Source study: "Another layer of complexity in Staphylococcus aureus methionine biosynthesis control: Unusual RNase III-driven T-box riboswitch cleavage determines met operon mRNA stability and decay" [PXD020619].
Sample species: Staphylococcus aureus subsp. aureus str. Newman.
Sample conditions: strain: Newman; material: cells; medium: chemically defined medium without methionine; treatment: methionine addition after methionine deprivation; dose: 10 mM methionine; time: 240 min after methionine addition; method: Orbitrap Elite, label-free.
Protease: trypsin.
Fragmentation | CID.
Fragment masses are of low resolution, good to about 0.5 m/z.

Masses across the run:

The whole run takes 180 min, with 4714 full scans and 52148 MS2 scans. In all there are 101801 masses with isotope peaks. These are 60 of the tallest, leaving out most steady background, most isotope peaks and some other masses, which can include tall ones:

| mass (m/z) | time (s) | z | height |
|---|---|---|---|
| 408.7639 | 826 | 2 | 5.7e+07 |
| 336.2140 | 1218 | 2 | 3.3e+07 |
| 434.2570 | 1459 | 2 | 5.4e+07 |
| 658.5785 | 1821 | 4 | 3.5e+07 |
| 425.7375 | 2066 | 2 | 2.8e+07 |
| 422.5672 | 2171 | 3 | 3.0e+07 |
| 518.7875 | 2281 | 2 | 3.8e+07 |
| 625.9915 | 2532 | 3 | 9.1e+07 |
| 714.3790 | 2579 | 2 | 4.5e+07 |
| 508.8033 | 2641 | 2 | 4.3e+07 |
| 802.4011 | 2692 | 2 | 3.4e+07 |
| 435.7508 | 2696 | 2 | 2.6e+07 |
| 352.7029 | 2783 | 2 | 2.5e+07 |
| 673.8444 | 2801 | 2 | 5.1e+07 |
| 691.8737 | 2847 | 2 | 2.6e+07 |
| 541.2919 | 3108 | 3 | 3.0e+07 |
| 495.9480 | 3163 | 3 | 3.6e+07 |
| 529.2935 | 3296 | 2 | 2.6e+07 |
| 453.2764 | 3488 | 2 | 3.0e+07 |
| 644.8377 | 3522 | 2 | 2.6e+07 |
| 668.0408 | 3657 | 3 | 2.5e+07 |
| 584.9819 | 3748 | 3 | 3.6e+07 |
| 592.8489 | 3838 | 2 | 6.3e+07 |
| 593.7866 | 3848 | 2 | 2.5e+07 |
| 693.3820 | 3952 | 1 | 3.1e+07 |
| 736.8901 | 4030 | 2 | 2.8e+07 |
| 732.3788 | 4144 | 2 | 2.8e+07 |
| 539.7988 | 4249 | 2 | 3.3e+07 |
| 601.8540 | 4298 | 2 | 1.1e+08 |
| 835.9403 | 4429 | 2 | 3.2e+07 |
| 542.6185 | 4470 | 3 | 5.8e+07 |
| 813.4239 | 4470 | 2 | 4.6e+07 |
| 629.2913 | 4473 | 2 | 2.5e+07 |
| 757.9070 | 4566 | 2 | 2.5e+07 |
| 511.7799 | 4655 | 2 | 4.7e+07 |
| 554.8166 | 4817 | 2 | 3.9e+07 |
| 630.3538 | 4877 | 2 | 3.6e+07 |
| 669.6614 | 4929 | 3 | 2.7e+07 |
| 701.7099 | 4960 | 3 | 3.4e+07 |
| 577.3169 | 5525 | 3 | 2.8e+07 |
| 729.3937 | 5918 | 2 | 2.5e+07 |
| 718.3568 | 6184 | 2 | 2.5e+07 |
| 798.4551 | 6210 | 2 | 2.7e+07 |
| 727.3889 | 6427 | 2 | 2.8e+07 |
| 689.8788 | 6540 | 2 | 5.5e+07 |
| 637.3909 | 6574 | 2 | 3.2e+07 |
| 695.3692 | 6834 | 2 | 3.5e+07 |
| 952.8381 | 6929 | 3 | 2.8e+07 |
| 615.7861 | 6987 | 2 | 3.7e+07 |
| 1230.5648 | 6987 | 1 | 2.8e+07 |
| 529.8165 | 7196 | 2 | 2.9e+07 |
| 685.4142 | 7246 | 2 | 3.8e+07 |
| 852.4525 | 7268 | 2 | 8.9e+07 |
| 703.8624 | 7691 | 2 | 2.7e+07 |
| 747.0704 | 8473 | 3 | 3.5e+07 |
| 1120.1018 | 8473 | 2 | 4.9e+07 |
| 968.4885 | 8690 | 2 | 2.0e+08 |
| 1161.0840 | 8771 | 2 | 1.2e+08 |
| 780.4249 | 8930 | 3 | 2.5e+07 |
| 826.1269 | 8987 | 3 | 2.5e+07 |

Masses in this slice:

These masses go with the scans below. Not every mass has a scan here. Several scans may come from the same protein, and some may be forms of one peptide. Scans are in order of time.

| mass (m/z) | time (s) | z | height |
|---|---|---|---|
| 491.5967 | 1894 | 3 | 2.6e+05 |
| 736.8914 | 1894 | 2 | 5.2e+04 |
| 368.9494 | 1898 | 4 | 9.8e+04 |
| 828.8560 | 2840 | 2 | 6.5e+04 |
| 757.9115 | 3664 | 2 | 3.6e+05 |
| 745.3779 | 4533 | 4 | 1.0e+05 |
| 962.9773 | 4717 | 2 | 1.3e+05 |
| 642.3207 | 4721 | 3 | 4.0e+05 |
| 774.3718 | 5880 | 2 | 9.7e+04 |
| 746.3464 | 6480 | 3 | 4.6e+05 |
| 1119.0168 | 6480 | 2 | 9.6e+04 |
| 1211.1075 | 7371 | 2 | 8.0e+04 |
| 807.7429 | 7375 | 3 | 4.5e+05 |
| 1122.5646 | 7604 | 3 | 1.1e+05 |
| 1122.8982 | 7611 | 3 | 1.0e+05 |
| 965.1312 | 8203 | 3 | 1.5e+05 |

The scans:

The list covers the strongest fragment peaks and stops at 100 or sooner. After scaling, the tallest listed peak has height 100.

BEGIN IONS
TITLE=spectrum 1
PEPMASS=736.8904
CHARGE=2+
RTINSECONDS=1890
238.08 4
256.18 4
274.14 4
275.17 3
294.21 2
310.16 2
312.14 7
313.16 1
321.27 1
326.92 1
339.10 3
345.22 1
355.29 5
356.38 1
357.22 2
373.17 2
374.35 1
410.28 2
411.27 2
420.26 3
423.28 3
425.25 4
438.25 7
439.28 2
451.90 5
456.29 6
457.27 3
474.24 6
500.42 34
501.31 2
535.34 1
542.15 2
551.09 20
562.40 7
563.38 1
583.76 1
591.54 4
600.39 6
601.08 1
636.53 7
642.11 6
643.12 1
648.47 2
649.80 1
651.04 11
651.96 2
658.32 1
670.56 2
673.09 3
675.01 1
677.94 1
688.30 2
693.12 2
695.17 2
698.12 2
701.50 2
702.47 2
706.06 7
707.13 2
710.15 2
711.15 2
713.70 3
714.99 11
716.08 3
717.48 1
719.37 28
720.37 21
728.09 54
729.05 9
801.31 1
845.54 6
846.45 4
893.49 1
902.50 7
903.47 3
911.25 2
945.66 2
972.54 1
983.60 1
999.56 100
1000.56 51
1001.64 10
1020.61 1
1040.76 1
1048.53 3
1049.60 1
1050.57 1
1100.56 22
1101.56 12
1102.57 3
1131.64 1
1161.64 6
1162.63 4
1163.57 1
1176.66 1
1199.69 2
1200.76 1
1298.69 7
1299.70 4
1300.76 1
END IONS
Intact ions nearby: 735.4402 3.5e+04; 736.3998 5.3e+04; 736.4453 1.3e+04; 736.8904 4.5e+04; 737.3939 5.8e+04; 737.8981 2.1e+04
Proposed peptides:
1) ATTVTPGPWHIHR, 0.99
Source protein: Urease subunit alpha (ureC, A6QJD0)
Annotated peaks: 256.18: b3-H2O, 274.14: b3, 312.14: y2, 355.29: b4-H2O, 356.38: b4-H2O iso1, 373.17: b4, 423.28: y6(2+), 425.25: y3, 451.90: y7(2+), 456.29: b5-H2O, 474.24: b5, 500.42: y8(2+), 551.09: y9(2+), 562.40: y4, 563.38: y4 iso1, 651.04: y11(2+), 728.09: precursor-H2O(2+), 845.54: y6, 846.45: y6 iso1, 902.50: y7, 903.47: y7 iso1, 999.56: y8, 1000.56: y8 iso1, 1048.53: b10, 1049.60: b10 iso1, 1100.56: y9, 1101.56: y9 iso1, 1161.64: b11, 1162.63: b11 iso1, 1199.69: y10, 1200.76: y10 iso1, 1298.69: b12, 1299.70: b12 iso1

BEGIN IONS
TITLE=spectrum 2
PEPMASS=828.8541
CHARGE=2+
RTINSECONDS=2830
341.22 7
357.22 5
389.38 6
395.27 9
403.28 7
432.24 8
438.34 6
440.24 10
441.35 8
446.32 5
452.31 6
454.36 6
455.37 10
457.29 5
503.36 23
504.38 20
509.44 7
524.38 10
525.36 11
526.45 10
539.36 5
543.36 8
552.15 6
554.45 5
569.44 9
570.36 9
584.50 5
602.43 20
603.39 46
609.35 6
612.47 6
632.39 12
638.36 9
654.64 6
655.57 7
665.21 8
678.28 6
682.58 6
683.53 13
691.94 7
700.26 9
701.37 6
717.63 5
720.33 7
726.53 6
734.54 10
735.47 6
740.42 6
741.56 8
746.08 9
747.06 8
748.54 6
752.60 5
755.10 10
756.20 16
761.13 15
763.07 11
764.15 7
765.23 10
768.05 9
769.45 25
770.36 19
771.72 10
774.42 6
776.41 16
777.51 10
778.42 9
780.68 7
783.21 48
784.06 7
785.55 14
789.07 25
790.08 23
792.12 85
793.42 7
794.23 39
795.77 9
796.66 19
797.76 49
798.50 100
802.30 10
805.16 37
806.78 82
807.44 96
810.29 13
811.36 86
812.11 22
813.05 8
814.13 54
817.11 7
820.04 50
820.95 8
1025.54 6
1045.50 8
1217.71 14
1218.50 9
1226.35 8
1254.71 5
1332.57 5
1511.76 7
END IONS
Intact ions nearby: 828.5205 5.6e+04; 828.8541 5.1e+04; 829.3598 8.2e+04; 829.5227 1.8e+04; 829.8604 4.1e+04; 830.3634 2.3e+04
Proposed peptides:
1) (cam)-GPLDGDFEHNDNNR, 0.40
Source protein: Urease subunit alpha (ureC, A6QJD0), if the peptide is right
Annotated peaks: 403.28: y3, 440.24: b4, 609.35: y10(2+), 632.39: y5, 769.45: y6, 820.04: precursor-H2O(2+), 1025.54: b9, 1045.50: y8, 1217.71: y10, 1332.57: y11

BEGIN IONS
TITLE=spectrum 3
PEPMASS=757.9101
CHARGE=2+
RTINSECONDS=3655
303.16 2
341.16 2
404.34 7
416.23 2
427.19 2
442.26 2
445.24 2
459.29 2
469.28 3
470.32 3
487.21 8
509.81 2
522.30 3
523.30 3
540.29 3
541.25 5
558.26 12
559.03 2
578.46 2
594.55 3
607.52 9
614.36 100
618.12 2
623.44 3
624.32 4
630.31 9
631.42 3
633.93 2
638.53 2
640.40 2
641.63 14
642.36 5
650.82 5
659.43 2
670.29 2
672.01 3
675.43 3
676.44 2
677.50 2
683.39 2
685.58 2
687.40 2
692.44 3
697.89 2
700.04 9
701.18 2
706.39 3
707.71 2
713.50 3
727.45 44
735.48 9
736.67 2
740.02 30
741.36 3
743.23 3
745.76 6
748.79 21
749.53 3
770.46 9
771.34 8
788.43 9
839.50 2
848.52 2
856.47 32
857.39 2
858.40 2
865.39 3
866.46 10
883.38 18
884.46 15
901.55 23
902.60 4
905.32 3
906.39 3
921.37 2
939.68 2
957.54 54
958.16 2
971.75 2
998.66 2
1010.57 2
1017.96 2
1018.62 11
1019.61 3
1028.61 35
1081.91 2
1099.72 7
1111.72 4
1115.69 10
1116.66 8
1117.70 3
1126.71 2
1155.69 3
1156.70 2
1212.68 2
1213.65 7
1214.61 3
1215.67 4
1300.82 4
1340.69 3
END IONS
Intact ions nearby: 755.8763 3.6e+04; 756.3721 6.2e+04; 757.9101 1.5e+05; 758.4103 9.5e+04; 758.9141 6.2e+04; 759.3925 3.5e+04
Proposed peptides:
1) ITSNAATELPLTQR, 0.99
Source protein: Urease subunit alpha (ureC, A6QJD0)
Annotated peaks: 303.16: y2, 404.34: y3, 416.23: b4, 459.29: a5, 469.28: b5-H2O, 487.21: b5, 540.29: b6-H2O, 541.25: b6-NH3, 558.26: b6, 607.52: y11(2+), 614.36: y5, 642.36: b7-NH3, 650.82: y12(2+), 659.43: b7, 727.45: y6, 748.79: precursor-H2O(2+), 770.46: b8-H2O, 788.43: b8, 839.50: y7-NH3, 856.47: y7, 857.39: y7 iso1, 883.38: b9-H2O, 901.55: b9, 902.60: b9 iso1, 957.54: y8, 1010.57: y9-H2O, 1028.61: y9, 1111.72: b11, 1212.68: b12, 1213.65: y11, 1214.61: y11 iso1, 1340.69: b13

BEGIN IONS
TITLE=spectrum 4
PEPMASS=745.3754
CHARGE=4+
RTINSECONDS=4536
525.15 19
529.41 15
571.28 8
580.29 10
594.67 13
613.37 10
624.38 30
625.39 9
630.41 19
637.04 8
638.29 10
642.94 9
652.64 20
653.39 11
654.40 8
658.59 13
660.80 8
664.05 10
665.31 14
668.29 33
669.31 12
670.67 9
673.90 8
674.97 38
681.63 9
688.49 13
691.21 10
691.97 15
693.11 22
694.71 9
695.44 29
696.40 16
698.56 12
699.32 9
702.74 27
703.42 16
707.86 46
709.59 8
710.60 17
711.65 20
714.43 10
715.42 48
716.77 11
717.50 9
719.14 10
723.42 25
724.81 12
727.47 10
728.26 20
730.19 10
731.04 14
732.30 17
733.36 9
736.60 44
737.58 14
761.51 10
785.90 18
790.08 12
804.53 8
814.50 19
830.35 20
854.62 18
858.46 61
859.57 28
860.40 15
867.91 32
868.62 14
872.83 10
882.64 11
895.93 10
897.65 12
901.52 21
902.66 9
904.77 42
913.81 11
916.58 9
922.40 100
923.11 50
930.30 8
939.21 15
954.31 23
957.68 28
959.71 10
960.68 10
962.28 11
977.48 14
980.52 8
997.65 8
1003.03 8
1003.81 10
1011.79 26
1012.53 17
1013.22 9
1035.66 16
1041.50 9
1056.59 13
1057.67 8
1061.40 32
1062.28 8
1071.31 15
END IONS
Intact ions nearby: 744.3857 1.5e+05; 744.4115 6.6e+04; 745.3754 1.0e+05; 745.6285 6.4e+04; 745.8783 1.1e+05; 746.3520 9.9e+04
Proposed peptides:
1) TLYDYEKPPKSEKDPMVVYAVSAGYK, 0.85
Source protein: Probable quinol oxidase subunit 2 (qoxA, Q99V36)
Annotated peaks: 624.38: y6, 625.39: y6 iso1, 674.97: b17(3+), 695.44: y7, 696.40: y7 iso1, 707.86: b18(3+), 858.46: y8, 859.57: y8 iso1, 867.91: y23(3+), 922.40: y24(3+), 957.68: y9, 1056.59: y10, 1057.67: y10 iso1, 1061.40: b18(2+)

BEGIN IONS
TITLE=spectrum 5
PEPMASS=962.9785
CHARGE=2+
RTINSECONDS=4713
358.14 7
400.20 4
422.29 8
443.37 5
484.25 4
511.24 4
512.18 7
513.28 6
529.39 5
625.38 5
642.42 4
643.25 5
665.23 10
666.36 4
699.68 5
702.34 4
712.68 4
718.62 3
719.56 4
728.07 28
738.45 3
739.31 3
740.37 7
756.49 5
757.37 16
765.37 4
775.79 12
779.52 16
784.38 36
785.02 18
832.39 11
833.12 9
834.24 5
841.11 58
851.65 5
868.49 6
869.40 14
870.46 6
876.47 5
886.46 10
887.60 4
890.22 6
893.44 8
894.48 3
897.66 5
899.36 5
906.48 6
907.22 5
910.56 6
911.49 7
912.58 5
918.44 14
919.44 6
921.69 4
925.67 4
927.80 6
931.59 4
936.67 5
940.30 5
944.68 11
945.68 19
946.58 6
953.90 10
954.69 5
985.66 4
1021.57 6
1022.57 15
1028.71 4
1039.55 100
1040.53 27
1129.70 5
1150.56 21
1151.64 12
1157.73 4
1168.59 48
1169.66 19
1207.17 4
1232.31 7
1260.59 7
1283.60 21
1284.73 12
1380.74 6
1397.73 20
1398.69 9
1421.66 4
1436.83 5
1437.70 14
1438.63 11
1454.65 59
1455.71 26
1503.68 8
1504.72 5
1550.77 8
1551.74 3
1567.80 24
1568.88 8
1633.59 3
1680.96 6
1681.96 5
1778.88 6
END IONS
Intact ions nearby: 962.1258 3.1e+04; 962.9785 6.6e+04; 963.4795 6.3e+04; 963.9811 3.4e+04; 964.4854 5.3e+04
Proposed peptides:
1) LMILGNDEPYNNEFKK, 0.99
Source protein: Probable quinol oxidase subunit 2 (qoxA, Q99V36)
Annotated peaks: 358.14: b3, 422.29: y3, 443.37: a4, 625.38: b6-NH3, 642.42: b6, 665.23: y5, 666.36: y5 iso1, 728.07: y12(2+), 739.31: b7-H2O, 740.37: b7-NH3, 757.37: b7, 779.52: y6, 784.38: y13(2+), 841.11: y14(2+), 868.49: b8-H2O, 869.40: b8-NH3, 870.46: b8-NH3 iso1, 886.46: b8, 887.60: b8 iso1, 906.48: y15(2+), 953.90: precursor-H2O(2+), 1021.57: y8-H2O, 1022.57: y8-NH3, 1039.55: y8, 1040.53: y8 iso1, 1150.56: y9-H2O, 1151.64: y9-H2O iso1, 1168.59: y9, 1169.66: y9 iso1, 1260.59: b11, 1283.60: y10, 1284.73: y10 iso1, 1397.73: y11, 1398.69: y11 iso1, 1437.70: y12-NH3, 1438.63: y12-NH3 iso1, 1454.65: y12, 1455.71: y12 iso1, 1503.68: b13, 1504.72: b13 iso1, 1550.77: y13-NH3, 1551.74: y13-NH3 iso1, 1567.80: y13, 1568.88: y13 iso1, 1680.96: y14, 1681.96: y14 iso1, 1778.88: b15

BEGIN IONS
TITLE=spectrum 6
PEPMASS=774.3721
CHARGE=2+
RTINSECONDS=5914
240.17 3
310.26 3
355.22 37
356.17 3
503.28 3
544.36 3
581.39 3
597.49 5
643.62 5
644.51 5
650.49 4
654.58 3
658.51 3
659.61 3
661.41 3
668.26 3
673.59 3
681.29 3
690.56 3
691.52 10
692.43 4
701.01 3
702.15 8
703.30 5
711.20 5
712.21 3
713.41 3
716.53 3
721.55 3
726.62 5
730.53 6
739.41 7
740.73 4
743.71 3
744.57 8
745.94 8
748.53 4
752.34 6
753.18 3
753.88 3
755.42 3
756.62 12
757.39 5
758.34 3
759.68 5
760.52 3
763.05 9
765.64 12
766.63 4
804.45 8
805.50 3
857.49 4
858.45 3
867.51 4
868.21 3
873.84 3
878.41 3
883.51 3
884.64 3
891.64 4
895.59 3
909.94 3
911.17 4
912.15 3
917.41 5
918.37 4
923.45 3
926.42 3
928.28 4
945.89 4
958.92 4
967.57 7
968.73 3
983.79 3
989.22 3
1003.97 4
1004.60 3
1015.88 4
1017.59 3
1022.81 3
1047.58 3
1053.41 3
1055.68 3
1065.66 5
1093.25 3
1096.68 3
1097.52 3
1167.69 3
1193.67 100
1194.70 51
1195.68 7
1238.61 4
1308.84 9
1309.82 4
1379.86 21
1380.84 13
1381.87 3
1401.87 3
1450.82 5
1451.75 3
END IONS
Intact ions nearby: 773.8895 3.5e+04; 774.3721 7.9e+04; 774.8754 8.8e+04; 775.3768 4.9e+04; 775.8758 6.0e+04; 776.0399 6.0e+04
Proposed peptides:
1) PAADPEYIFYAYK, 0.99
Source protein: Probable quinol oxidase subunit 2 (qoxA, Q99V36)
Annotated peaks: 240.17: b3, 310.26: y2, 355.22: b4, 356.17: b4 iso1, 544.36: y4, 581.39: b6, 691.52: y5, 692.43: y5 iso1, 744.57: b7, 765.64: precursor-H2O(2+), 857.49: b8, 858.45: b8 iso1, 967.57: y7, 968.73: y7 iso1, 1004.60: b9, 1096.68: y8, 1167.69: b10, 1193.67: y9, 1194.70: y9 iso1, 1238.61: b11, 1308.84: y10, 1309.82: y10 iso1, 1379.86: y11, 1380.84: y11 iso1, 1401.87: b12, 1450.82: y12, 1451.75: y12 iso1

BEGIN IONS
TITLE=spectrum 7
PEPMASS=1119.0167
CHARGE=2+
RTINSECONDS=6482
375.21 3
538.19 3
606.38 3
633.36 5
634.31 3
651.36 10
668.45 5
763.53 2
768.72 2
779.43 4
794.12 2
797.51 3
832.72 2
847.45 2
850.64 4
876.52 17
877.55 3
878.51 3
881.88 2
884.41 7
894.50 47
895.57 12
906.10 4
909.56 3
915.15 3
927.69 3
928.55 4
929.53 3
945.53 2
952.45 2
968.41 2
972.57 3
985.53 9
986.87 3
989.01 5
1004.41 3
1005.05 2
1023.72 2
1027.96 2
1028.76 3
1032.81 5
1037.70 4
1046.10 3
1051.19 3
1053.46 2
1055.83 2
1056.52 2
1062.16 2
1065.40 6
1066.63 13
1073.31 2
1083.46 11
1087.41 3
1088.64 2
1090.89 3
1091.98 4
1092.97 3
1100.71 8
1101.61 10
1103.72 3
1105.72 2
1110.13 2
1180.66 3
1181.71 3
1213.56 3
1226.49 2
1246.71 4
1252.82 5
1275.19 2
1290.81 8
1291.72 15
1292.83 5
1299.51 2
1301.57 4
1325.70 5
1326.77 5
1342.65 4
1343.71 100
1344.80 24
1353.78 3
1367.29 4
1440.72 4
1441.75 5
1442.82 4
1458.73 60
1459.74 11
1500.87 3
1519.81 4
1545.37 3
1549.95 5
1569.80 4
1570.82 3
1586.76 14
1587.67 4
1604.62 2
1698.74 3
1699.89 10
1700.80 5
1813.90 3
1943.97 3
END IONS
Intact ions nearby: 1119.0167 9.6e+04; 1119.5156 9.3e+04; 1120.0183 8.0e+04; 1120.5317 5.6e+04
Proposed peptides:
1) FNFELKDPNFTSEENMFK, 0.99
Source protein: Probable quinol oxidase subunit 2 (qoxA, Q99V36)
Annotated peaks: 538.19: b4, 633.36: b5-H2O, 651.36: b5, 668.45: y5, 797.51: y6, 876.52: b7-H2O, 884.41: y7, 894.50: b7, 895.57: b7 iso1, 985.53: y8, 1105.72: b9, 1110.13: precursor-H2O(2+), 1246.71: y10, 1343.71: y11, 1344.80: y11 iso1, 1353.78: b11, 1441.75: y12-NH3, 1442.82: y12-NH3 iso1, 1458.73: y12, 1459.74: y12 iso1, 1586.76: y13, 1587.67: y13 iso1, 1698.74: b14, 1699.89: y14, 1700.80: y14 iso1, 1943.97: b16

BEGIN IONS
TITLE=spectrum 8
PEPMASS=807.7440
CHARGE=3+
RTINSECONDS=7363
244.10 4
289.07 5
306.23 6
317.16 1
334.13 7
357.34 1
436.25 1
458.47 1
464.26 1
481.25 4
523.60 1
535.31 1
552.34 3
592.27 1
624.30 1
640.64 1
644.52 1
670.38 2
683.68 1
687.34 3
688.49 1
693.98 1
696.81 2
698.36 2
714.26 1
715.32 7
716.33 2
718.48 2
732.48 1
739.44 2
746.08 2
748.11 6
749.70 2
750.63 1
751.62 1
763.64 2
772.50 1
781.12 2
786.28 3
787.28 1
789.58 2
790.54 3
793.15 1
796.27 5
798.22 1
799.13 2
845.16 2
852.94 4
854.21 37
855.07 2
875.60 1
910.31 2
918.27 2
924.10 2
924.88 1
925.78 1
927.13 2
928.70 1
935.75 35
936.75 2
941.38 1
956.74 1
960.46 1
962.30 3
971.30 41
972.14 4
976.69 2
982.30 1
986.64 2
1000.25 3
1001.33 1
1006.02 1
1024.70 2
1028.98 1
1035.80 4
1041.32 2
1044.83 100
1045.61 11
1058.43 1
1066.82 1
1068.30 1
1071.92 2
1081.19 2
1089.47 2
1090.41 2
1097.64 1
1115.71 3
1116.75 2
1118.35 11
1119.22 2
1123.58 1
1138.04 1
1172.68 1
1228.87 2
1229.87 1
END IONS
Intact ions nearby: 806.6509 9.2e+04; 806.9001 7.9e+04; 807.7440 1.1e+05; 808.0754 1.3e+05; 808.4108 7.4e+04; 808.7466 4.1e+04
Proposed peptides:
1) WFFAYPDEHIETVNTLTIPK, 0.99
Source protein: Probable quinol oxidase subunit 2 (qoxA, Q99V36)
Annotated peaks: 244.10: y2, 306.23: a2, 334.13: b2, 481.25: b3, 552.34: b4, 687.34: a5, 696.81: y18(3+), 715.32: b5, 716.33: b5 iso1, 748.11: y13(2+), 786.28: y7, 787.28: y7 iso1, 854.21: y15(2+), 935.75: y16(2+), 971.30: y17(2+), 1044.83: y18(2+), 1115.71: y10, 1116.75: y10 iso1, 1118.35: y19(2+)

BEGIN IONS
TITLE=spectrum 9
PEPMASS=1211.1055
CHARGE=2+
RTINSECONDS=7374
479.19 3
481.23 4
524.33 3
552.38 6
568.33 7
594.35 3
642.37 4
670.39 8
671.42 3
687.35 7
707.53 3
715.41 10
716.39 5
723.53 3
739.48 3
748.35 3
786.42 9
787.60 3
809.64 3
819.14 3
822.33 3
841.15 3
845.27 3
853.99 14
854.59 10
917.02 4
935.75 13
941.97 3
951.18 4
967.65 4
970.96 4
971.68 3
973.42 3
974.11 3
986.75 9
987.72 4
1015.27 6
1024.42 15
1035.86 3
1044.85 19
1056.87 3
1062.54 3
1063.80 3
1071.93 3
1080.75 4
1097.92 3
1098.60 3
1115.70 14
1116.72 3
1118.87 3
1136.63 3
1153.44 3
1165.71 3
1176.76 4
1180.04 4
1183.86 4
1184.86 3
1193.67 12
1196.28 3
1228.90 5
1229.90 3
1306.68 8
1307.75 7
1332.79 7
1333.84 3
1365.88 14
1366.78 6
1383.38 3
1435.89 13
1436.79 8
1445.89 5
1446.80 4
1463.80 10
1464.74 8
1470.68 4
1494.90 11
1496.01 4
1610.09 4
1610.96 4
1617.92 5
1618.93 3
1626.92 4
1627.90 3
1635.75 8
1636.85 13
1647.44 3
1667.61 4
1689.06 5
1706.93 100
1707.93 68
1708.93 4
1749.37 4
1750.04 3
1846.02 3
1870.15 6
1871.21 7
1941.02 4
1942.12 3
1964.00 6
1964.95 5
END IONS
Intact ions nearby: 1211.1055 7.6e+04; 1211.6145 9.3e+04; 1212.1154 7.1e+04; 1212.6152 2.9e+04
Same neutral mass as scan 8, in a different charge state and at about the same time. Recurring here: scan 8's b3, b4, b5, y7, y10, y15(2+), y16(2+) and y18(2+).
Proposed peptides:
1) WFFAYPDEHIETVNTLTIPK, 0.99
Source protein: Probable quinol oxidase subunit 2 (qoxA, Q99V36)
Annotated peaks: 481.23: b3, 524.33: a4, 552.38: b4, 687.35: a5, 715.41: b5, 716.39: b5 iso1, 786.42: y7, 787.60: y7 iso1, 853.99: y15(2+), 935.75: y16(2+), 986.75: y9, 987.72: y9 iso1, 1044.85: y18(2+), 1115.70: y10, 1116.72: y10 iso1, 1193.67: b9, 1228.90: y11, 1229.90: y11 iso1, 1306.68: b10, 1307.75: b10 iso1, 1365.88: y12, 1366.78: y12 iso1, 1435.89: b11, 1436.79: b11 iso1, 1494.90: y13, 1496.01: y13 iso1, 1635.75: b13, 1689.06: y15-H2O, 1706.93: y15, 1707.93: y15 iso1, 1870.15: y16, 1871.21: y16 iso1, 1941.02: y17, 1942.12: y17 iso1, 1964.00: b16, 1964.95: b16 iso1

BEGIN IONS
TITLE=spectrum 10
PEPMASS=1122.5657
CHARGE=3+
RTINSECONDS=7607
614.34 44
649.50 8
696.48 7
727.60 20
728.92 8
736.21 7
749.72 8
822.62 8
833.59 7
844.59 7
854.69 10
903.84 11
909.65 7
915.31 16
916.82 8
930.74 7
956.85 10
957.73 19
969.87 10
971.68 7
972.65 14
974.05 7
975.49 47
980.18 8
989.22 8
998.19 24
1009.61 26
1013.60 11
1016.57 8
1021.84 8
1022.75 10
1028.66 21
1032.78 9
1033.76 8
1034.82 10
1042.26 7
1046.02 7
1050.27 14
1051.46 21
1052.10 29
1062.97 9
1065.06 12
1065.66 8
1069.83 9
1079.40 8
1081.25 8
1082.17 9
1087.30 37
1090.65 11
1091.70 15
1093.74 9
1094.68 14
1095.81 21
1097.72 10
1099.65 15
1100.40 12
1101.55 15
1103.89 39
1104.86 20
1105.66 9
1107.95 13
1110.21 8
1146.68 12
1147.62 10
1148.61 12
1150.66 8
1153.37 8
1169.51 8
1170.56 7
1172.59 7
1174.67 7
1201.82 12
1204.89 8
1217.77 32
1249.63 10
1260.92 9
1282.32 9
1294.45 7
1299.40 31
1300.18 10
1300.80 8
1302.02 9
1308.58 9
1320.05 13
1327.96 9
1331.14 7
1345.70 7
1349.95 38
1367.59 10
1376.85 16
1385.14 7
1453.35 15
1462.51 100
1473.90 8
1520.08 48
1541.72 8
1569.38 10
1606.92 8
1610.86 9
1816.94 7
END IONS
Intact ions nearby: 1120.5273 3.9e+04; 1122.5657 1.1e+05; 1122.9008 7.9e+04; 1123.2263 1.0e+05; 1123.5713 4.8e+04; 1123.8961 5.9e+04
Compared with scan 3, the neutral mass is about 1850.87 Da heavier. Shared peaks include scan 3's y5, y6, y8 and y9.
Proposed peptides:
1) LDVDPQTYEVYVDGEKITSNAATELPLTQR, 0.99
Source protein: Urease subunit alpha (ureC, A6QJD0)
Annotated peaks: 614.34: y5, 727.60: y6, 736.21: y20(3+), 915.31: y17(2+), 957.73: y8, 972.65: y18(2+), 974.05: b17-H2O(2+), 975.49: y26(3+), 1028.66: y9, 1099.65: y10, 1103.89: y20(2+), 1153.37: y21(2+), 1169.51: b21(2+), 1217.77: y22(2+), 1299.40: y23(2+), 1300.80: y12, 1320.05: b24(2+), 1349.95: y24(2+), 1376.85: b25(2+), 1462.51: y26(2+), 1520.08: y27(2+), 1569.38: y28(2+)

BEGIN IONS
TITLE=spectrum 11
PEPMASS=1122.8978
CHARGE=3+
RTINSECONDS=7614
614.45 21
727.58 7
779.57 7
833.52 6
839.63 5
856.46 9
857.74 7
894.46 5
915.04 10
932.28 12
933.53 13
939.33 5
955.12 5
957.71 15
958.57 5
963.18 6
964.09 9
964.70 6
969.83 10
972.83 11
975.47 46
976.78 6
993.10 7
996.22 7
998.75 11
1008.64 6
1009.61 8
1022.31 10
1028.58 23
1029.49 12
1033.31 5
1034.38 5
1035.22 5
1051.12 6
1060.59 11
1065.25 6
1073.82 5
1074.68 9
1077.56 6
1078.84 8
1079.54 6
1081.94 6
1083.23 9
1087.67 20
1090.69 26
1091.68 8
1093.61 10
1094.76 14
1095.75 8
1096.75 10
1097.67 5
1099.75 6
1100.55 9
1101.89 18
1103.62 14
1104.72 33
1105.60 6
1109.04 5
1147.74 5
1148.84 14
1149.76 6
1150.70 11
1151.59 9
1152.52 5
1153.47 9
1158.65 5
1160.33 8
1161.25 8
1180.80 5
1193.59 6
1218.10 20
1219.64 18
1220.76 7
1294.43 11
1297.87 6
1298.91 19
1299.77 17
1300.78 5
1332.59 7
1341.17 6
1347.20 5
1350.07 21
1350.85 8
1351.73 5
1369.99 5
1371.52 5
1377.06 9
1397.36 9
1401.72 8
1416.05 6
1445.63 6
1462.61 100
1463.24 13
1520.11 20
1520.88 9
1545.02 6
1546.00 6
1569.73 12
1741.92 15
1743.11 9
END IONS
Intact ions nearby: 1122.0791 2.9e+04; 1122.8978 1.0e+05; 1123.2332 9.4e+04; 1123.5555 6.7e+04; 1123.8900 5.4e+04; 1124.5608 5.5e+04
Proposed peptides:
1) LDVDPQTYEVYVDGEKITSNAATELPLTQR with an M+1 precursor, 0.75
2) LDVDPQ(deam)TYEVYVDGEKITSNAATELPLTQR, 0.15
3) LDVDPQTYEVYVDGEKITSN(deam)AATELPLTQR, 0.05
A deamidated peptide is hard to tell from a heavier isotope of the unmodified one.
Source protein: Urease subunit alpha (ureC, A6QJD0)
Annotated peaks (best match): 614.45: y5, 727.58: y6, 856.46: y7, 915.04: y17(2+), 932.28: b8, 957.71: y8, 958.57: y8 iso1, 972.83: y18(2+), 975.47: y26(3+), 1022.31: y19(2+), 1028.58: y9, 1029.49: y9 iso1, 1094.76: y20-H2O(2+), 1099.75: y10, 1103.62: y20(2+), 1153.47: y21(2+), 1218.10: y22(2+), 1350.07: y24(2+), 1377.06: b25(2+), 1401.72: y13, 1462.61: y26(2+), 1520.11: y27(2+), 1569.73: y28(2+)

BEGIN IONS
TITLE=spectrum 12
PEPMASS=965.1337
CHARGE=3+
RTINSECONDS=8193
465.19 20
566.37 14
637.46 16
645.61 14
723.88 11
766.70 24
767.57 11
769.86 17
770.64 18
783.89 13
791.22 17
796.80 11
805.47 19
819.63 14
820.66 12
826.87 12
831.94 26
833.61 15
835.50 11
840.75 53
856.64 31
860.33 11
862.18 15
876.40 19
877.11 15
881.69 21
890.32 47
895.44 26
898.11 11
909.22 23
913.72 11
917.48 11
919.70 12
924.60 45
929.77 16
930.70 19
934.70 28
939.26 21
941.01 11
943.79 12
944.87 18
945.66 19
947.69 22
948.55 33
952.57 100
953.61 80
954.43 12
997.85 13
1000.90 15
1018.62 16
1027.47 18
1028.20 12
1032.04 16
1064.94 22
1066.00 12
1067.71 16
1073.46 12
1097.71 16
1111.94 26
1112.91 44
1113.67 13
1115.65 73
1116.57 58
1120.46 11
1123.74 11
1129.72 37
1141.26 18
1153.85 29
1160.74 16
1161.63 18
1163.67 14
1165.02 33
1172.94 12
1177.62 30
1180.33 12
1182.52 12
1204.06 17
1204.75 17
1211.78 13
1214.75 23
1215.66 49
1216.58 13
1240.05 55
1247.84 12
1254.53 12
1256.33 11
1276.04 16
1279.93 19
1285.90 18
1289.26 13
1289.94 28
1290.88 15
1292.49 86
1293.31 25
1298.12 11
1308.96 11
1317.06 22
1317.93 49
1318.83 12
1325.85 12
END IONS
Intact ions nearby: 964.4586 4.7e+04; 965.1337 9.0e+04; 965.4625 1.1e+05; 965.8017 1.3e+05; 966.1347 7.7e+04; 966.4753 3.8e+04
Proposed peptides:
1) LGDTNLFAQIEKDYAVYGEEATFGGGK, 0.99
Source protein: Urease subunit alpha (ureC, A6QJD0)
Annotated peaks: 465.19: y5, 566.37: y6, 637.46: y7, 840.75: b15(2+), 890.32: b16(2+), 895.44: y9, 952.57: y10, 1064.94: b19(2+), 1115.65: y11, 1116.57: y11 iso1, 1165.02: b21(2+), 1214.75: y12, 1254.53: y23(2+)

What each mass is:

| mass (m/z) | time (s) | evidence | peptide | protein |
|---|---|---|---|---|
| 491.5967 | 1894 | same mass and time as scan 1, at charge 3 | ATTVTPGPWHIHR | ureC |
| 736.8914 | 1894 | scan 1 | ATTVTPGPWHIHR | ureC |
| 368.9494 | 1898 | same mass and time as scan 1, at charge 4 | ATTVTPGPWHIHR | ureC |
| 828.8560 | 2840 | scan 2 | (cam)-GPLDGDFEHNDNNR (only a guess) | ureC, if the peptide is right |
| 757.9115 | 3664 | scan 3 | ITSNAATELPLTQR | ureC |
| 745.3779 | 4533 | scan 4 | TLYDYEKPPKSEKDPMVVYAVSAGYK | qoxA |
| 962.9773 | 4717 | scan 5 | LMILGNDEPYNNEFKK | qoxA |
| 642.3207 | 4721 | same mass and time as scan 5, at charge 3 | LMILGNDEPYNNEFKK | qoxA |
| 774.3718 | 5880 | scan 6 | PAADPEYIFYAYK | qoxA |
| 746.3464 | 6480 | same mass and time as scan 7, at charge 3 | FNFELKDPNFTSEENMFK | qoxA |
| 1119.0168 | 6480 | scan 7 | FNFELKDPNFTSEENMFK | qoxA |
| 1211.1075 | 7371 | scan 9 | WFFAYPDEHIETVNTLTIPK | qoxA |
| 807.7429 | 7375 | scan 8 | WFFAYPDEHIETVNTLTIPK | qoxA |
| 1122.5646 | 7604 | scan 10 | LDVDPQTYEVYVDGEKITSNAATELPLTQR | ureC |
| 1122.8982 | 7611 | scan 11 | LDVDPQTYEVYVDGEKITSNAATELPLTQR with an M+1 precursor (uncertain) | ureC |
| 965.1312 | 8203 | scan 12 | LGDTNLFAQIEKDYAVYGEEATFGGGK | ureC |

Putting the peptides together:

- Scans 1, 3, 10, 11 and 12: 4 peptides of Urease subunit alpha (ureC, A6QJD0). These scans cover residues 24-50, 171-183 and 538-567 of its 571 residues. Scan 2 may belong here too.
- Scans 4, 5, 6, 7, 8 and 9: 5 peptides of Probable quinol oxidase subunit 2 (qoxA, Q99V36). These scans cover residues 104-149, 265-277, 279-296 and 323-338 of its 366 residues.